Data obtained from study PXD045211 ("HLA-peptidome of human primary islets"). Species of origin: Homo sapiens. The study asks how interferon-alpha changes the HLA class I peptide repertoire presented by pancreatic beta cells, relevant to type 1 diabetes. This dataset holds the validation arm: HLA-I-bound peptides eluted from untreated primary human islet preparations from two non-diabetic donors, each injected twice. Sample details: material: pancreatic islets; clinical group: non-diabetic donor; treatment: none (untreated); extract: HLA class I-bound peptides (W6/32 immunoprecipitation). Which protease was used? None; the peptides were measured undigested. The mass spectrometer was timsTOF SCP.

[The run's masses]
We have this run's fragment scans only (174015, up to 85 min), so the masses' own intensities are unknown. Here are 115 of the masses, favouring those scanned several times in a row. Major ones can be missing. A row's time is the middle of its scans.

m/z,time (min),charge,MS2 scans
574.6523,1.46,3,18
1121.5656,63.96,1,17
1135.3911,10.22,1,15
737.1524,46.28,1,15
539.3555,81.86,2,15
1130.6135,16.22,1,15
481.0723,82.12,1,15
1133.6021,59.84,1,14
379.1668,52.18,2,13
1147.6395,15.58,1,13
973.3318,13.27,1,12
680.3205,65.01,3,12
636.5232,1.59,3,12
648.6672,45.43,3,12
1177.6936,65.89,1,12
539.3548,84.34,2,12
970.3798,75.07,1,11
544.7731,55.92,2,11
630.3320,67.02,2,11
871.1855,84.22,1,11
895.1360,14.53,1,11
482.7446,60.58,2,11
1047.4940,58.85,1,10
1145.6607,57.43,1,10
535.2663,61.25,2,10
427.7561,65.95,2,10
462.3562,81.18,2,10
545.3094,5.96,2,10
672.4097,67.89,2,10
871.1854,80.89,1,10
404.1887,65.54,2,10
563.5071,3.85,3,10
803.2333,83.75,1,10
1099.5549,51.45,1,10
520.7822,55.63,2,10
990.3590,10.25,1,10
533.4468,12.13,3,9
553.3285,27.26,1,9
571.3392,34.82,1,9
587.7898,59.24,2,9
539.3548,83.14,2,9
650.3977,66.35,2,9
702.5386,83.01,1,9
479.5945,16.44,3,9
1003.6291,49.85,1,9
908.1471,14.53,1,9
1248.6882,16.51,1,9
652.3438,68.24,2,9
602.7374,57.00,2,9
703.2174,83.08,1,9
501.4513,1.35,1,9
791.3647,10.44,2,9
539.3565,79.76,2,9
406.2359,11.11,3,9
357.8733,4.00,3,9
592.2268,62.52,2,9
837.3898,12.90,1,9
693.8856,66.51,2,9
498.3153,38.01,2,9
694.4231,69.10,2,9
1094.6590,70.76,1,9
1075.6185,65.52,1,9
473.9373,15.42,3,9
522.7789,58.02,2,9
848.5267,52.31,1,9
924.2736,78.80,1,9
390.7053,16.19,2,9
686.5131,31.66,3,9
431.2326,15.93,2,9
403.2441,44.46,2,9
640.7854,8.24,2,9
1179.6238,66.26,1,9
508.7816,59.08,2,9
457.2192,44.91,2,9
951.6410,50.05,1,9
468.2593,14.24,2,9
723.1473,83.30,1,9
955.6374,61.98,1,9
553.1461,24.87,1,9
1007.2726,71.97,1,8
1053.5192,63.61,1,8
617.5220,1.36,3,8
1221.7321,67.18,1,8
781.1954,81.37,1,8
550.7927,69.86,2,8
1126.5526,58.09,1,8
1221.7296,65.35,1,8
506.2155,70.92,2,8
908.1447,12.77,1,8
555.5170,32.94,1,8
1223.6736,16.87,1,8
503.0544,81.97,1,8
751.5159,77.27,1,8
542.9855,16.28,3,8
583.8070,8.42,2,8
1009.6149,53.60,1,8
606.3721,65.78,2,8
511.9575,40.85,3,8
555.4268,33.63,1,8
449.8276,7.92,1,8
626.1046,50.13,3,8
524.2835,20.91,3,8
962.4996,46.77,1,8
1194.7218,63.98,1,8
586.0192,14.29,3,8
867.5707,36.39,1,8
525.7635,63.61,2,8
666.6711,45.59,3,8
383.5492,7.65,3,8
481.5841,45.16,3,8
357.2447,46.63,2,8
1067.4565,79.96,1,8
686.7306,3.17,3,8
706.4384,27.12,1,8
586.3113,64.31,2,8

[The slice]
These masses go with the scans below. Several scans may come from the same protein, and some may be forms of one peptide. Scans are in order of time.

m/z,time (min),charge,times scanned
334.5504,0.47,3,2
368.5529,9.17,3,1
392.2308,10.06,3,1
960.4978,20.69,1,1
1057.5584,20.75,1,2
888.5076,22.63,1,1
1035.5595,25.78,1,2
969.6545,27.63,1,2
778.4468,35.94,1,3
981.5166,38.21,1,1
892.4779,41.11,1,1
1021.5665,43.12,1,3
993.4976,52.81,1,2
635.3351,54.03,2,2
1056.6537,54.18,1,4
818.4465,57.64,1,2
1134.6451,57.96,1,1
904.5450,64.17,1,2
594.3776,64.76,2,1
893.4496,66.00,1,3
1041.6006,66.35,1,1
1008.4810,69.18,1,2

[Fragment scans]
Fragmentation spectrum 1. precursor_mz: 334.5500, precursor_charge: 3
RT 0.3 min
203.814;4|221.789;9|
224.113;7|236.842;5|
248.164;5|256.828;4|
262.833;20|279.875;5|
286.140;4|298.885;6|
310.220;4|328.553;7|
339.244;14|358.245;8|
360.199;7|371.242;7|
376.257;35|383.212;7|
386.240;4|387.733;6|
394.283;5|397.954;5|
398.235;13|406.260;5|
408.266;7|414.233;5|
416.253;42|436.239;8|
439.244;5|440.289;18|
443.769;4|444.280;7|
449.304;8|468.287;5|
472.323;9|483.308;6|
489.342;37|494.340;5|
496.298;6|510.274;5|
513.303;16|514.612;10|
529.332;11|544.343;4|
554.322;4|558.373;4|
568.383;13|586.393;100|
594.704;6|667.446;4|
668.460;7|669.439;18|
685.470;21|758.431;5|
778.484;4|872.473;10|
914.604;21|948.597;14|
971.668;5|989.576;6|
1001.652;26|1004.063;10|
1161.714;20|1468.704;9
Ranking:
1. STKVPLKTK (high, 99%)
Protein: SH3 domain-containing protein 19 (SH3D19, Q5HYK7)
Fragment assignments: {"248.164": "y2", "376.257": "y3", "489.342": "y4", "586.393": "y5", "685.470": "y6", "914.604": "y8", "416.253": "b4", "513.303": "b5", "358.245": "y3-H2O", "472.323": "y4-NH3", "568.383": "y5-H2O", "667.446": "y6-H2O", "449.304": "y8-NH3++", "398.235": "b4-H2O", "328.553": "precursor-H2O+++", "1001.652": "precursor", "339.244": "internal PLK", "440.289": "internal PLKT"}

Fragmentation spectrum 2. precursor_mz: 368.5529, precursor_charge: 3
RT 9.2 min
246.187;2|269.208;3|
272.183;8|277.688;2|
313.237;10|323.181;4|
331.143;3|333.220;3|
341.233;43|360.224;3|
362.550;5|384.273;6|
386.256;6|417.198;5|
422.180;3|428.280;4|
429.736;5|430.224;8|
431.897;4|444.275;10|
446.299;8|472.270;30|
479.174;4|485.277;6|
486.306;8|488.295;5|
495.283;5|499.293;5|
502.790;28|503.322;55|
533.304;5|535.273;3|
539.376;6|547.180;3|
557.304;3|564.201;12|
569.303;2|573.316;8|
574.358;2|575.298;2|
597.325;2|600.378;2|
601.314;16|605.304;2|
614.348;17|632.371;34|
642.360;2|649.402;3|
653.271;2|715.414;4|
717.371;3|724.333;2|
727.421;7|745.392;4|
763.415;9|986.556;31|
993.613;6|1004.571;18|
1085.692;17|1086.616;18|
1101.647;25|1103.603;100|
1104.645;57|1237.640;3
Ranking:
1. RLAMETRKV (high, 99%)
Protein: VPS35 endosomal protein-sorting factor-like (VPS35L, Q7Z3J2)
Fragment assignments: {"246.187": "y2", "503.322": "y4", "632.371": "y5", "763.415": "y6", "341.233": "b3", "472.270": "b4", "601.314": "b5", "429.736": "b7++", "986.556": "b8", "384.273": "y3-H2O", "486.306": "y4-NH3", "745.392": "y6-H2O", "485.277": "b8-NH3++", "313.237": "a3", "444.275": "a4", "573.316": "a5", "362.550": "precursor-H2O+++", "386.256": "internal TRK"}

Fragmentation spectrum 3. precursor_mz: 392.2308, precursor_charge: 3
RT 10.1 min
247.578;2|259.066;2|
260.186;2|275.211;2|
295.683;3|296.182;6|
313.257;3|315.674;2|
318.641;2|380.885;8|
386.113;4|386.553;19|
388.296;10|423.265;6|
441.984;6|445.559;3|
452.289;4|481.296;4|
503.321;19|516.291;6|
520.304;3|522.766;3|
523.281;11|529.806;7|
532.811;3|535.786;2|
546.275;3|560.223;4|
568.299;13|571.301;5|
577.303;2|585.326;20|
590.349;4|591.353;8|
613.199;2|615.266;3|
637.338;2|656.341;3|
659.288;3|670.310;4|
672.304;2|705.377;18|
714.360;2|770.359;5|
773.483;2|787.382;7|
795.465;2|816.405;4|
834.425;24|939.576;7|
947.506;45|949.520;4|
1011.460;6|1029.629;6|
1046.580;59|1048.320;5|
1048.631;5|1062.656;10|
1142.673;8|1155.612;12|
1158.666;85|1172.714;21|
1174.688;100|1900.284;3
Ranking:
1. KVLEDSDLKK (high, 99%)
Protein: Endoplasmic reticulum chaperone BiP (HSPA5, P11021)
Fragment assignments: {"275.211": "y2", "388.296": "y3", "503.321": "y4", "590.349": "y5", "295.683": "y5++", "705.377": "y6", "834.425": "y7", "947.506": "y8", "1046.580": "y9", "585.326": "b5", "787.382": "b7", "816.405": "y7-H2O", "452.289": "b4-H2O", "568.299": "b5-NH3", "770.359": "b7-NH3", "313.257": "a3", "386.553": "precursor-NH3+++", "1174.688": "precursor"}

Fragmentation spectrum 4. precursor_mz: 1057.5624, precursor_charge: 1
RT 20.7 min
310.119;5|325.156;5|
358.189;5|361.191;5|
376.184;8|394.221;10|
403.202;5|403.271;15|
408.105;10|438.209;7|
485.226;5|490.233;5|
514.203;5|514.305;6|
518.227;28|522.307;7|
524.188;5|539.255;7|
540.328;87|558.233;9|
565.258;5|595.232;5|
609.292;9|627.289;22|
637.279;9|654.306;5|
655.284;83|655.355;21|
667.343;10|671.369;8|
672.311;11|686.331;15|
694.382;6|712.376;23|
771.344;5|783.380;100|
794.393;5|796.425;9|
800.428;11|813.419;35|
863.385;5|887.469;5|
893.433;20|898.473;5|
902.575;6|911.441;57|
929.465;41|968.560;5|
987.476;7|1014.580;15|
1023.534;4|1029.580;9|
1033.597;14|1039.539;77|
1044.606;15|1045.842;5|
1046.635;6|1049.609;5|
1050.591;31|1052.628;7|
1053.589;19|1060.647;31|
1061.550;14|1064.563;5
Ranking:
1. PFTGDHKQK (high, 99%)
Protein: ATP-citrate synthase (ACLY, P53396)
Fragment assignments: {"403.271": "y3", "540.328": "y4", "655.355": "y5", "712.376": "y6", "813.419": "y7", "403.202": "b4", "518.227": "b5", "655.284": "b6", "783.380": "b7", "911.441": "b8", "637.279": "b6-H2O", "893.433": "b8-H2O", "490.233": "a5", "627.289": "a6", "1039.539": "precursor-H2O", "310.119": "internal GDH", "394.221": "internal HKQ", "438.209": "internal GDHK"}

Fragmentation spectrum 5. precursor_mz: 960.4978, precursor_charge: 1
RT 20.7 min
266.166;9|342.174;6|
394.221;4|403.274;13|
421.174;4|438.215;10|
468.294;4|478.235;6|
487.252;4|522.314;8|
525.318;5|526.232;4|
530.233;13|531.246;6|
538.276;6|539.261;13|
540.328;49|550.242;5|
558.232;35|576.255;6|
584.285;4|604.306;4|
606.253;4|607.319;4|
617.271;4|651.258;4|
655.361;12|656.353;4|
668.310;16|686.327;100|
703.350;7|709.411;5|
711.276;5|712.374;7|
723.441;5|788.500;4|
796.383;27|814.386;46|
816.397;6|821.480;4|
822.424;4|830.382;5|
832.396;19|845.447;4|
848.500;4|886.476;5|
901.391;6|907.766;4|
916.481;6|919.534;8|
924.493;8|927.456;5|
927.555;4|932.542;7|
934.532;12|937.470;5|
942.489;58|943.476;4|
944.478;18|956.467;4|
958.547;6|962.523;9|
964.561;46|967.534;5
Relative to scan 4, the neutral mass is about 97.06 Da lighter. The peaks in common include scan 4's y4, y5 and y6. Moved by the same mass: that scan's b6 to 558.232 (b5 here), b7 to 686.327 (b6 here), b8 to 814.386 (b7 here).
Ranking:
1. FTGDHKQK (high, 99%)
Protein: ATP-citrate synthase (ACLY, P53396)
Fragment assignments: {"540.328": "y4", "655.361": "y5", "712.374": "y6", "421.174": "b4", "558.232": "b5", "686.327": "b6", "814.386": "b7", "522.314": "y4-H2O", "668.310": "b6-H2O", "796.383": "b7-H2O", "530.233": "a5", "942.489": "precursor-H2O", "943.476": "precursor-NH3", "266.166": "internal HK", "394.221": "internal HKQ", "438.215": "internal GDHK", "656.353": "y5 isotope"}

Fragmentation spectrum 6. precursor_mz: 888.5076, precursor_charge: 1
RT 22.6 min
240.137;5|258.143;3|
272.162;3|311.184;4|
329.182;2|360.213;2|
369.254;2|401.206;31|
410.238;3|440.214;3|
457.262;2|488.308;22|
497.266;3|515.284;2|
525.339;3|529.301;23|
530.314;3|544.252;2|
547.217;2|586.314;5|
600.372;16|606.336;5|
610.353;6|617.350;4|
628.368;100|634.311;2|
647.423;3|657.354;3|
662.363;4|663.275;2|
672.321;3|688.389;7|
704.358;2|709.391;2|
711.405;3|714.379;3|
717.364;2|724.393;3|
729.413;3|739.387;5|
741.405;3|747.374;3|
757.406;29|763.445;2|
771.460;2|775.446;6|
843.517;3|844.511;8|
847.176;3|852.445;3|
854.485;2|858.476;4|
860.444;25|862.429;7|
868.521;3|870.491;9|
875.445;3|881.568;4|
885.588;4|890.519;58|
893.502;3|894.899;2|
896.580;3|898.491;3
Ranking:
1. LSAEKVEI (high, 98%)
Protein: Proteasome subunit alpha type-4 (PSMA4, P25789)
Fragment assignments: {"360.213": "y3", "488.308": "y4", "617.350": "y5", "688.389": "y6", "272.162": "b3", "401.206": "b4", "529.301": "b5", "628.368": "b6", "757.406": "b7", "610.353": "b6-H2O", "739.387": "b7-H2O", "600.372": "a6", "729.413": "a7", "870.491": "precursor-H2O", "240.137": "internal EK-H2O", "258.143": "internal EK", "329.182": "internal AEK"}

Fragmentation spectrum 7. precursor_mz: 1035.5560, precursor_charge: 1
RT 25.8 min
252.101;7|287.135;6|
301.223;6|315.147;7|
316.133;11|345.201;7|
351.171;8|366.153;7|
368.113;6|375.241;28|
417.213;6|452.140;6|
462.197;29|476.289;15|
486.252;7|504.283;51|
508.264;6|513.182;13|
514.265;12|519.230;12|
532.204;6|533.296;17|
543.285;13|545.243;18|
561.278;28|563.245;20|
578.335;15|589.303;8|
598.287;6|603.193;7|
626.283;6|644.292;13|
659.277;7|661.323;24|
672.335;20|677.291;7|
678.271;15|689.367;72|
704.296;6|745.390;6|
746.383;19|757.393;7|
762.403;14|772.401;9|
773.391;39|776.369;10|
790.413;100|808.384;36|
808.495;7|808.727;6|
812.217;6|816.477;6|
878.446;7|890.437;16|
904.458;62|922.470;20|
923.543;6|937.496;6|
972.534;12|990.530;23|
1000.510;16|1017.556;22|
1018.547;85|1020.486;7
Ranking:
1. KVFEGQTNI (high, 99%)
Protein: SH3 domain-containing protein 19 (SH3D19, Q5HYK7)
Fragment assignments: {"661.323": "y6", "808.384": "y7", "375.241": "b3", "504.283": "b4", "689.367": "b6", "790.413": "b7", "904.458": "b8", "514.265": "y5-H2O", "644.292": "y6-NH3", "890.437": "y8-NH3", "672.335": "b6-NH3", "772.401": "b7-H2O", "773.391": "b7-NH3", "476.289": "a4", "1017.556": "precursor-H2O", "287.135": "internal GQT", "462.197": "internal FEGQ"}

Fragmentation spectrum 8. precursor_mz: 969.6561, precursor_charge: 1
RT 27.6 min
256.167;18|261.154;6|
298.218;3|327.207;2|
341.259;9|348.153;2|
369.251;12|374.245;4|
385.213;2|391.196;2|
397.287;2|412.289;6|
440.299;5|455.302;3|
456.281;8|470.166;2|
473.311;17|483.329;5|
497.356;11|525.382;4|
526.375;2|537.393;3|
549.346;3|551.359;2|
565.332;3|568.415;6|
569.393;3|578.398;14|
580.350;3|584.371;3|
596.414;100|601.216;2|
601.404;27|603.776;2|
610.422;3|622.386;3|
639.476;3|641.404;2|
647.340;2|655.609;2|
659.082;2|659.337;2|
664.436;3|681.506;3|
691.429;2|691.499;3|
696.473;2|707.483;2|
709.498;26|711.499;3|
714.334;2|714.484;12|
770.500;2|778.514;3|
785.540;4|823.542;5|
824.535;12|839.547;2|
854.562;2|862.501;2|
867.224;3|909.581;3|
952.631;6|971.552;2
Ranking:
1. ALAIKVLNK (high, 99%)
Protein: Proteasome subunit alpha type-4 (PSMA4, P25789)
Fragment assignments: {"261.154": "y2", "374.245": "y3", "473.311": "y4", "601.404": "y5", "714.484": "y6", "785.540": "y7", "256.167": "b3", "369.251": "b4", "596.414": "b6", "709.498": "b7", "823.542": "b8", "455.302": "y4-H2O", "456.281": "y4-NH3", "584.371": "y5-NH3", "578.398": "b6-H2O", "691.499": "b7-H2O", "341.259": "a4", "568.415": "a6", "681.506": "a7", "952.631": "precursor-NH3", "298.218": "internal LAI", "327.207": "internal VLN", "412.289": "internal AIKV"}

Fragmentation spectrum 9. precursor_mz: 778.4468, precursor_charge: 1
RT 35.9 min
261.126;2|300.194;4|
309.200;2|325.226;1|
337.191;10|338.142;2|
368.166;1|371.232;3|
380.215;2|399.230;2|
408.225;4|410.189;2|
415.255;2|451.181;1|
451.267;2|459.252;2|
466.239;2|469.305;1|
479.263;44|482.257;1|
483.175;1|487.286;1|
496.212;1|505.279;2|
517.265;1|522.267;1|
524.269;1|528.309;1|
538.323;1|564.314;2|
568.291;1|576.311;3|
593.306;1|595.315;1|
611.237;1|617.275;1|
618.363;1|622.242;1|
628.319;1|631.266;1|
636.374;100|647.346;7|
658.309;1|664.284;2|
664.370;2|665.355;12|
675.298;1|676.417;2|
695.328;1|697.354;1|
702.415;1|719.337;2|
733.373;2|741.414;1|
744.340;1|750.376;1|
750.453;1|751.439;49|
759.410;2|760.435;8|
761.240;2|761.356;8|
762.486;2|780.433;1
Ranking:
1. AAPPAAPAL (fairly high, 85%)
Protein: Y-box-binding protein 1 (YBX1, P67809)
Fragment assignments: {"300.194": "y3", "371.232": "y4", "636.374": "y7", "337.191": "b4", "408.225": "b5", "479.263": "b6", "576.311": "b7", "647.346": "b8", "451.267": "a6", "760.435": "precursor-H2O", "505.279": "internal PPAAPA"}

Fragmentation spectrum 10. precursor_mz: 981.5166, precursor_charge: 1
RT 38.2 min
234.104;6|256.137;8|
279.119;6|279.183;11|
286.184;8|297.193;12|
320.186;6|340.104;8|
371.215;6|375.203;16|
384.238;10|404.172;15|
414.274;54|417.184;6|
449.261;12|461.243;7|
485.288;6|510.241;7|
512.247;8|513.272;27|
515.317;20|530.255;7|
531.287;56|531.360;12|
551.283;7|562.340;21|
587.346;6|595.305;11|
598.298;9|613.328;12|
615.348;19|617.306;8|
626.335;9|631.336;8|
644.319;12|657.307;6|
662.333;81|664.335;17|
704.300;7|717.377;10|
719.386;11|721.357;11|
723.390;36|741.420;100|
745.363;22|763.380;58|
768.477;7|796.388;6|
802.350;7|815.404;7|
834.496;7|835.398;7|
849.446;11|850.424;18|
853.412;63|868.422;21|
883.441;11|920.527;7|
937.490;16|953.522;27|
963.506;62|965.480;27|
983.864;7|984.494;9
Ranking:
1. KPASFMTSI (high, 99%)
Protein: ATP-citrate synthase (ACLY, P53396)
Fragment assignments: {"320.186": "y3", "598.298": "y5", "853.412": "y8", "297.193": "b3", "384.238": "b4", "531.287": "b5", "662.333": "b6", "763.380": "b7", "850.424": "b8", "835.398": "y8-H2O", "513.272": "b5-H2O", "644.319": "b6-H2O", "745.363": "b7-H2O", "963.506": "precursor-H2O"}

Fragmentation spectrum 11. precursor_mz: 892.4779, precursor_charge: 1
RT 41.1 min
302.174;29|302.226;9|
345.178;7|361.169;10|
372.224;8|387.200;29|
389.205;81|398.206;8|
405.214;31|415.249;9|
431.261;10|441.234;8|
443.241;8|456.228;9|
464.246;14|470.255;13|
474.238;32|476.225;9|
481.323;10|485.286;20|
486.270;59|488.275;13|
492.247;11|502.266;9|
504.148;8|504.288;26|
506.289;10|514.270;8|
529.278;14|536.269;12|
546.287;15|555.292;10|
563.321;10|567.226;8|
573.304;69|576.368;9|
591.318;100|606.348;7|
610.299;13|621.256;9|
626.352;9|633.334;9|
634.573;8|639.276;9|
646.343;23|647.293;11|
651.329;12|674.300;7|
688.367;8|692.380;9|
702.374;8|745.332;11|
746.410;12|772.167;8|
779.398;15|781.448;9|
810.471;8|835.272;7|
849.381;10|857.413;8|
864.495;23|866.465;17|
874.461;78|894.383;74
Ranking:
1. FVASVSPSV (fairly high, 95%)
Protein: Proline-rich protein 36 (PRR36, Q9H6K5)
Fragment assignments: {"302.174": "y3", "389.205": "y4", "488.275": "y5", "646.343": "y7", "405.214": "b4", "504.288": "b5", "591.318": "b6", "688.367": "b7", "470.255": "y5-H2O", "387.200": "b4-H2O", "486.270": "b5-H2O", "573.304": "b6-H2O", "563.321": "a6", "874.461": "precursor-H2O", "345.178": "internal ASVS"}

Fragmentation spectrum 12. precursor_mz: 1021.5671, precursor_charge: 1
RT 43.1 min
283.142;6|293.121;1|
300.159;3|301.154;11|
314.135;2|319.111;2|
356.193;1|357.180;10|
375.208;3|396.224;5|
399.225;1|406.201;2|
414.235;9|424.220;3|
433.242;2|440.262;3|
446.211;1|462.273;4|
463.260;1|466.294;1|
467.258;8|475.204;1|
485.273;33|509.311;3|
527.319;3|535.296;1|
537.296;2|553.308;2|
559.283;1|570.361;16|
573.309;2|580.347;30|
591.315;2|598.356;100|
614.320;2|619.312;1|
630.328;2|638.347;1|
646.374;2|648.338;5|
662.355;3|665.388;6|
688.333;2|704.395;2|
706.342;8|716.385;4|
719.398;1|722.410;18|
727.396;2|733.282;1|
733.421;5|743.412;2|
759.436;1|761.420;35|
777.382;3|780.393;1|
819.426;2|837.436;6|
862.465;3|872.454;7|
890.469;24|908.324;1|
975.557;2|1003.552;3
Ranking:
1. ALDGKIYEL (high, 99%)
Protein: Rho GTPase-activating protein 5 (ARHGAP5, Q13017)
Fragment assignments: {"537.296": "y4", "665.388": "y5", "722.410": "y6", "837.436": "y7", "300.159": "b3", "357.180": "b4", "485.273": "b5", "598.356": "b6", "761.420": "b7", "890.469": "b8", "406.201": "y3-H2O", "704.395": "y6-H2O", "819.426": "y7-H2O", "467.258": "b5-H2O", "580.347": "b6-H2O", "743.412": "b7-H2O", "872.454": "b8-H2O", "570.361": "a6", "733.421": "a7", "862.465": "a8", "1003.552": "precursor-H2O", "301.154": "internal DGK", "414.235": "internal LDGK", "462.273": "internal GKIY"}

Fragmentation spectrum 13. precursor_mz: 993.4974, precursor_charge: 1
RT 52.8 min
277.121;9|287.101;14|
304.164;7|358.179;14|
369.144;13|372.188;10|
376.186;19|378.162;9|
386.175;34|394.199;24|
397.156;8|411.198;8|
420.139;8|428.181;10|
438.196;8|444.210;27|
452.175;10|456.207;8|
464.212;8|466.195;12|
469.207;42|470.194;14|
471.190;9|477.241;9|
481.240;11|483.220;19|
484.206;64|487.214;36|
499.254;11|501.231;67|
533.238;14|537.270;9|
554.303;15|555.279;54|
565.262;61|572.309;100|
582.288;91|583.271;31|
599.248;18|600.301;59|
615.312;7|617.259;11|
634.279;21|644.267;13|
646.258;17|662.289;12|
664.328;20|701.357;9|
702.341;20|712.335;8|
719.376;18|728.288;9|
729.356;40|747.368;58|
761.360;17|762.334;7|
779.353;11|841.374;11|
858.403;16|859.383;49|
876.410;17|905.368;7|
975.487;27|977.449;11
Ranking:
1. TIDNGVFEV (high, 99%)
Protein: Endoplasmic reticulum chaperone BiP (HSPA5, P11021)
Fragment assignments: {"394.199": "y3", "664.328": "y6", "779.353": "y7", "444.210": "b4", "501.231": "b5", "600.301": "b6", "747.368": "b7", "876.410": "b8", "376.186": "y3-H2O", "762.334": "y7-NH3", "483.220": "b5-H2O", "484.206": "b5-NH3", "582.288": "b6-H2O", "583.271": "b6-NH3", "729.356": "b7-H2O", "858.403": "b8-H2O", "859.383": "b8-NH3", "572.309": "a6", "719.376": "a7", "975.487": "precursor-H2O", "277.121": "internal FE", "287.101": "internal DNG", "304.164": "internal GVF"}

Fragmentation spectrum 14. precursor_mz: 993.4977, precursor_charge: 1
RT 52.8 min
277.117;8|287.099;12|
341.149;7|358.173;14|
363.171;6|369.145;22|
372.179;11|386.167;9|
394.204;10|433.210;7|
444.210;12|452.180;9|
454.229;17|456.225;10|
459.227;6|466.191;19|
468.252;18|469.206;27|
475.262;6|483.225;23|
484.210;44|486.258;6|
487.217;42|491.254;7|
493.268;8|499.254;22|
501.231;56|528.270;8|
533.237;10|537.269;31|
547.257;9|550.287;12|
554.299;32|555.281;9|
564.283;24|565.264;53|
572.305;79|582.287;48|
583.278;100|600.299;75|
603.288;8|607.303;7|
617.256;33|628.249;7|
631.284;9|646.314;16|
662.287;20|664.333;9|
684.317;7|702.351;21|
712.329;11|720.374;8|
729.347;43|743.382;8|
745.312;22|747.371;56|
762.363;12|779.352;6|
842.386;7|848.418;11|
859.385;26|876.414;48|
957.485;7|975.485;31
The same precursor as scan 13 and at about the same time. Recurring here: that scan's b4, b5, b6, b7, b8, y3, y6 and y7.
Ranking:
1. TIDNGVFEV (high, 99%)
Protein: Endoplasmic reticulum chaperone BiP (HSPA5, P11021)
Fragment assignments: {"394.204": "y3", "493.268": "y4", "550.287": "y5", "664.333": "y6", "779.352": "y7", "444.210": "b4", "501.231": "b5", "600.299": "b6", "747.371": "b7", "876.414": "b8", "475.262": "y4-H2O", "646.314": "y6-H2O", "483.225": "b5-H2O", "484.210": "b5-NH3", "582.287": "b6-H2O", "583.278": "b6-NH3", "859.385": "b8-NH3", "572.305": "a6", "848.418": "a8", "975.485": "precursor-H2O", "277.117": "internal FE", "287.099": "internal DNG", "386.167": "internal DNGV", "433.210": "internal GVFE"}

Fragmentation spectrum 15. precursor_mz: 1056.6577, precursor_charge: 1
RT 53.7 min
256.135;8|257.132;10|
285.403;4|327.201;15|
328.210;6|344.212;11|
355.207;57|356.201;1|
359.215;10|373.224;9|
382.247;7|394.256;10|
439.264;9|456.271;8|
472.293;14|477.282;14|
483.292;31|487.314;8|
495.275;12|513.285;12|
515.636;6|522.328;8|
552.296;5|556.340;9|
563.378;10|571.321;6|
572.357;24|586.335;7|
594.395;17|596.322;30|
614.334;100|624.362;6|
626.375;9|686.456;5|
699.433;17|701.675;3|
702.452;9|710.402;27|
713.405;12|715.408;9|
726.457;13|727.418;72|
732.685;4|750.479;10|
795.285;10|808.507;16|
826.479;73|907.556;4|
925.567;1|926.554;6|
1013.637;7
Ranking:
1. TPGVKMIVVL (high, 99%)
Protein: ATP-citrate synthase (ACLY, P53396)
Fragment assignments: {"702.452": "y6", "256.135": "b3", "355.207": "b4", "483.292": "b5", "614.334": "b6", "727.418": "b7", "826.479": "b8", "925.567": "b9", "596.322": "b6-H2O", "710.402": "b7-NH3", "808.507": "b8-H2O", "907.556": "b9-H2O", "327.201": "a4", "586.335": "a6", "699.433": "a7", "359.215": "internal VKM", "373.224": "internal KMI", "382.247": "internal PGVK", "472.293": "internal VKMI", "513.285": "internal PGVKM", "626.375": "internal PGVKMI", "328.210": "a4 isotope"}

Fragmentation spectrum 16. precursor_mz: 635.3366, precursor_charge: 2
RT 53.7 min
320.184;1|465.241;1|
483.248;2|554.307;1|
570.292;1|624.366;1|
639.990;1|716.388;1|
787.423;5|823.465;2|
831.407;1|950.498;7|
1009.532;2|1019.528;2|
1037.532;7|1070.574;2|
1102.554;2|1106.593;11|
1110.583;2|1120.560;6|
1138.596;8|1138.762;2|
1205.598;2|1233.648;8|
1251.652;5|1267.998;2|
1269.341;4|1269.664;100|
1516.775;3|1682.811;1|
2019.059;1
Ranking:
1. YPWRLAYSTL (high, 99%)
Protein: Nuclear receptor coactivator 7 (NCOA7, Q8NI08)
Fragment assignments: {"320.184": "y3", "483.248": "y4", "823.465": "y7", "1009.532": "y8", "1106.593": "y9", "716.388": "b5", "787.423": "b6", "950.498": "b7", "1037.532": "b8", "1138.596": "b9", "465.241": "y4-H2O", "1019.528": "b8-H2O", "1120.560": "b9-H2O", "1110.583": "a9", "1269.664": "precursor", "624.366": "internal PWRLA"}

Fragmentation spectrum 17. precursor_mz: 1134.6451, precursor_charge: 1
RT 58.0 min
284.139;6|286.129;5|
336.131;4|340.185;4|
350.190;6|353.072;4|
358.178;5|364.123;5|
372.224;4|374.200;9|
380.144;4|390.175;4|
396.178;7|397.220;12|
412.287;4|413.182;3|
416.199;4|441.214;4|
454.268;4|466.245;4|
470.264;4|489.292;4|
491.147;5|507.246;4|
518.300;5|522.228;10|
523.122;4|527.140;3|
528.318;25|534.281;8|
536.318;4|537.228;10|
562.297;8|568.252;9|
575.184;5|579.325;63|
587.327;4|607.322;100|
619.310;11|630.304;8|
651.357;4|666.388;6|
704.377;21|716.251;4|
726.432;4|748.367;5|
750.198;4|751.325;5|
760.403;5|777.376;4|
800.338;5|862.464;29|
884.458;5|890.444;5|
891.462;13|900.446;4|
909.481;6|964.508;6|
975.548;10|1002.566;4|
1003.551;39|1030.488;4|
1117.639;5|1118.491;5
Ranking:
1. LLQDHPWLL (high, 99%)
Protein: ATP-citrate synthase (ACLY, P53396)
Fragment assignments: {"528.318": "y4", "470.264": "b4", "607.322": "b5", "704.377": "b6", "890.444": "b7", "1003.551": "b8", "579.325": "a5", "862.464": "a7", "975.548": "a8", "397.220": "internal PWL", "534.281": "internal HPWL"}

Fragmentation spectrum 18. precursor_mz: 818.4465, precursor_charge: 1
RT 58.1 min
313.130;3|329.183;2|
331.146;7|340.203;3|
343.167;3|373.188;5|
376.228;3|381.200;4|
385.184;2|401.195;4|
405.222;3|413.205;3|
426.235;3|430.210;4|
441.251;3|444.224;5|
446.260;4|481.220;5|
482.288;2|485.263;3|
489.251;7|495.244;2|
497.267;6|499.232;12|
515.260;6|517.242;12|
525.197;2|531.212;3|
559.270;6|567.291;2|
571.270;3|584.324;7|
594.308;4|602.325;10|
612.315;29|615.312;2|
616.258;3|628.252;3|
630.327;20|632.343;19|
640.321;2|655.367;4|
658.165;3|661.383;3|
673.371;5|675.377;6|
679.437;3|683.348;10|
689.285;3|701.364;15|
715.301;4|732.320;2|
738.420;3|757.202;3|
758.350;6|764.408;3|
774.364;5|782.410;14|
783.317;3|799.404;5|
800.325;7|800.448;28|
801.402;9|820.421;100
Ranking:
1. SVWGSLAV (fairly high, 95%)
Protein: Negative elongation factor E (NELFE, P18615)
Fragment assignments: {"446.260": "y5", "632.343": "y6", "373.188": "b3", "430.210": "b4", "517.242": "b5", "630.327": "b6", "701.364": "b7", "499.232": "b5-H2O", "612.315": "b6-H2O", "683.348": "b7-H2O", "489.251": "a5", "602.325": "a6", "673.371": "a7", "313.130": "internal WGS-H2O", "329.183": "internal GSLA", "331.146": "internal WGS", "444.224": "internal WGSL"}

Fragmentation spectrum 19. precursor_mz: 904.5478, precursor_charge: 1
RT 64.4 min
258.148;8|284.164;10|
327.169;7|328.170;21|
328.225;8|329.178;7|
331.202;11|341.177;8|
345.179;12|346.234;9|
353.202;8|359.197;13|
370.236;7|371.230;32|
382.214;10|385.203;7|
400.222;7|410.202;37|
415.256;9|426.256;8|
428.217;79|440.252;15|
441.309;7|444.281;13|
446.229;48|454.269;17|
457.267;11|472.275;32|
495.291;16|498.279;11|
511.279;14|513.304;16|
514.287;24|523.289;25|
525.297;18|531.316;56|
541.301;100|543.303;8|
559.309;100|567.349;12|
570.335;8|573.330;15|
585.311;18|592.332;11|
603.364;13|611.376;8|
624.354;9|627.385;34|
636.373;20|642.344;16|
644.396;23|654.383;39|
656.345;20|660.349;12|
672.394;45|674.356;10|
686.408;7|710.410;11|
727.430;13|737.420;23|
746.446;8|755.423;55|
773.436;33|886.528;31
Ranking:
1. SLTSGLLTI (high, 99%)
Protein: ATP-citrate synthase (ACLY, P53396)
Fragment assignments: {"346.234": "y3", "603.364": "y6", "446.229": "b5", "559.309": "b6", "672.394": "b7", "773.436": "b8", "328.225": "y3-H2O", "441.309": "y4-H2O", "686.408": "y7-H2O", "428.217": "b5-H2O", "541.301": "b6-H2O", "654.383": "b7-H2O", "755.423": "b8-H2O", "531.316": "a6", "644.396": "a7", "886.528": "precursor-H2O", "258.148": "internal SGL", "359.197": "internal LTSG", "371.230": "internal SGLL"}

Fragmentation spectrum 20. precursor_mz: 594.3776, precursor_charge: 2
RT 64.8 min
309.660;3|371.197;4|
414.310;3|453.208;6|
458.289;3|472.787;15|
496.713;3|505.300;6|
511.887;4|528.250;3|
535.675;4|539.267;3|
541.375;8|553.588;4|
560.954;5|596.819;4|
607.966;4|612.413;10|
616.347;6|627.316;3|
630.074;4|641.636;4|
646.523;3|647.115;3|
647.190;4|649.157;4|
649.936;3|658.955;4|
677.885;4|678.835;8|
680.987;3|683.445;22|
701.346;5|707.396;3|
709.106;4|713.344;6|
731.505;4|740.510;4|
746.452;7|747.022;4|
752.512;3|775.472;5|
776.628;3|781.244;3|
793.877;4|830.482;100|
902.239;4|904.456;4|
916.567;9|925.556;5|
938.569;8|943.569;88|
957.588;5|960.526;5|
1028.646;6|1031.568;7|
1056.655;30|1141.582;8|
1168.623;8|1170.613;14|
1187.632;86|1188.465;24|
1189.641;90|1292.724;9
Ranking:
1. KLSLVAAM(ox)LLL (fairly high, 95%)
Protein: Endoplasmic reticulum chaperone BiP (HSPA5, P11021)
Fragment assignments: {"505.300": "y4", "746.452": "y7", "541.375": "b5", "612.413": "b6", "683.445": "b7", "830.482": "b8", "943.569": "b9", "1056.655": "b10", "925.556": "b9-H2O", "1028.646": "a10"}

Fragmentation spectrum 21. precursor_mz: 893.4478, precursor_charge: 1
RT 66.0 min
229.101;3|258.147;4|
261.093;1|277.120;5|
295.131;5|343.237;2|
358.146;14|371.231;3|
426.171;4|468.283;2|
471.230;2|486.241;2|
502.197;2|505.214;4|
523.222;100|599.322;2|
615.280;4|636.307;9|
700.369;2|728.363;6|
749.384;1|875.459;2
Ranking:
1. SGIIPMEF (high, 99%)
Protein: ATP-citrate synthase (ACLY, P53396)
Fragment assignments: {"295.131": "y2", "426.171": "y3", "523.222": "y4", "636.307": "y5", "749.384": "y6", "258.147": "b3", "371.231": "b4", "468.283": "b5", "599.322": "b6", "728.363": "b7", "277.120": "y2-H2O", "505.214": "y4-H2O", "343.237": "a4", "700.369": "a7", "229.101": "internal PM", "261.093": "internal ME", "358.146": "internal PME", "471.230": "internal IPME"}

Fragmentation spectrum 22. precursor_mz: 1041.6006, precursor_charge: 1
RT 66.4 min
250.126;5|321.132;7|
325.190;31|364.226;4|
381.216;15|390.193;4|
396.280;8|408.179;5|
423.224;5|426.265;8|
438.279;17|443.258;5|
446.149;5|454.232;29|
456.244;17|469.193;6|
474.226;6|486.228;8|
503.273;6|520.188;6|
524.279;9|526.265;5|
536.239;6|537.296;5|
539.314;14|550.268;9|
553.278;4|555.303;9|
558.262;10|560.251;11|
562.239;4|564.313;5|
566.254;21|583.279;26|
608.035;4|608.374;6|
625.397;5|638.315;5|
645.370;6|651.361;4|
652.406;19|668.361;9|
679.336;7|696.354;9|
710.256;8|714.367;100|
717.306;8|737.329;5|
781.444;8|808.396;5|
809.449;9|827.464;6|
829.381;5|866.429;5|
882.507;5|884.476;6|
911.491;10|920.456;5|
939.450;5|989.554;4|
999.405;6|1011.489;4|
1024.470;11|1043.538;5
Ranking:
1. TLLPNLEEI (high, 98%)
Protein: Rho GTPase-activating protein 5 (ARHGAP5, Q13017)
Fragment assignments: {"390.193": "y3", "503.273": "y4", "714.367": "y6", "827.464": "y7", "539.314": "b5", "652.406": "b6", "781.444": "b7", "696.354": "y6-H2O", "809.449": "y7-H2O", "325.190": "internal LPN", "438.279": "internal LLPN", "454.232": "internal PNLE", "486.228": "internal NLEE", "583.279": "internal PNLEE"}

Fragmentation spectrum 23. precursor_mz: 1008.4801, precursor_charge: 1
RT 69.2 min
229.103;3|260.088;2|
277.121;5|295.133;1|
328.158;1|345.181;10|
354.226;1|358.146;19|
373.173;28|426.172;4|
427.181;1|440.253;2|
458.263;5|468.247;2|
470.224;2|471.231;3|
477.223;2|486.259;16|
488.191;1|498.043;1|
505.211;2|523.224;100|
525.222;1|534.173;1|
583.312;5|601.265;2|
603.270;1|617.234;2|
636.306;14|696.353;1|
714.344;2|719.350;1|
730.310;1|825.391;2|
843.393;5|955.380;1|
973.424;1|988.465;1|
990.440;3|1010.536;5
Against scan 21, the neutral mass is about 115.03 Da heavier. Recurring here: scan 21's y2, y3, y4 and y5. Shifted by that mass: scan 21's b3 to 373.173 (b4 here), b4 to 486.259 (b5 here), b5 to 583.312 (b6 here), b6 to 714.344 (b7 here), b7 to 843.393 (b8 here).
Ranking:
1. DSGIIPMEF (high, 99%)
Protein: ATP-citrate synthase (ACLY, P53396)
Fragment assignments: {"295.133": "y2", "426.172": "y3", "523.224": "y4", "636.306": "y5", "260.088": "b3", "373.173": "b4", "486.259": "b5", "583.312": "b6", "714.344": "b7", "843.393": "b8", "277.121": "y2-H2O", "505.211": "y4-H2O", "468.247": "b5-H2O", "696.353": "b7-H2O", "825.391": "b8-H2O", "345.181": "a4", "458.263": "a5", "229.103": "internal PM", "358.146": "internal PME", "471.231": "internal IPME", "427.181": "y3 isotope"}

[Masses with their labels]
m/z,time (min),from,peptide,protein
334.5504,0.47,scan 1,STKVPLKTK,SH3D19
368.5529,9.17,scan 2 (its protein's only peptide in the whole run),RLAMETRKV,VPS35L (rests on one peptide)
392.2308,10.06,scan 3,KVLEDSDLKK,HSPA5
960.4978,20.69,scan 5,FTGDHKQK,ACLY
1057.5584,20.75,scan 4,PFTGDHKQK,ACLY
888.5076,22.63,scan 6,LSAEKVEI,PSMA4
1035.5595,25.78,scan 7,KVFEGQTNI,SH3D19
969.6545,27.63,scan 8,ALAIKVLNK,PSMA4
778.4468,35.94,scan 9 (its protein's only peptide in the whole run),AAPPAAPAL,YBX1 (rests on one peptide)
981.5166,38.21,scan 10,KPASFMTSI,ACLY
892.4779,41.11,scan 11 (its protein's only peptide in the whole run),FVASVSPSV,PRR36 (rests on one peptide)
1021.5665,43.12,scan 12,ALDGKIYEL,ARHGAP5
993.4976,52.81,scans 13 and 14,TIDNGVFEV,HSPA5
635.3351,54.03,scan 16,YPWRLAYSTL,NCOA7
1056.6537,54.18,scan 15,TPGVKMIVVL,ACLY
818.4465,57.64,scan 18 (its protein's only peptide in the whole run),SVWGSLAV,NELFE (rests on one peptide)
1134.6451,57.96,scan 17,LLQDHPWLL,ACLY
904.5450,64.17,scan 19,SLTSGLLTI,ACLY
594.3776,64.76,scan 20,KLSLVAAM(ox)LLL,HSPA5
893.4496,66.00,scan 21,SGIIPMEF,ACLY
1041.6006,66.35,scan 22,TLLPNLEEI,ARHGAP5
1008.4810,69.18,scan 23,DSGIIPMEF,ACLY

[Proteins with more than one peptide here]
- Scans 1 and 7: 2 peptides of SH3 domain-containing protein 19 (SH3D19, Q5HYK7). These scans cover residues 18-26 and 640-648 of its 790 residues.
- Scans 3, 13, 14 and 20: 3 peptides of Endoplasmic reticulum chaperone BiP (HSPA5, P11021). These scans cover residues 2-12, 236-244 and 344-353 of its 654 residues.
- Scans 4, 5, 10, 15, 17, 19, 21 and 23: 8 peptides of ATP-citrate synthase (ACLY, P53396). These scans cover residues 43-51, 532-540, 707-716, 836-844, 923-931 and 951-959 of its 1101 residues.
- Scans 6 and 8: 2 peptides of Proteasome subunit alpha type-4 (PSMA4, P25789). These scans cover residues 191-199 and 206-213 of its 261 residues.
- Scans 12 and 22: 2 peptides of Rho GTPase-activating protein 5 (ARHGAP5, Q13017). These scans cover residues 348-356 and 624-632 of its 1502 residues.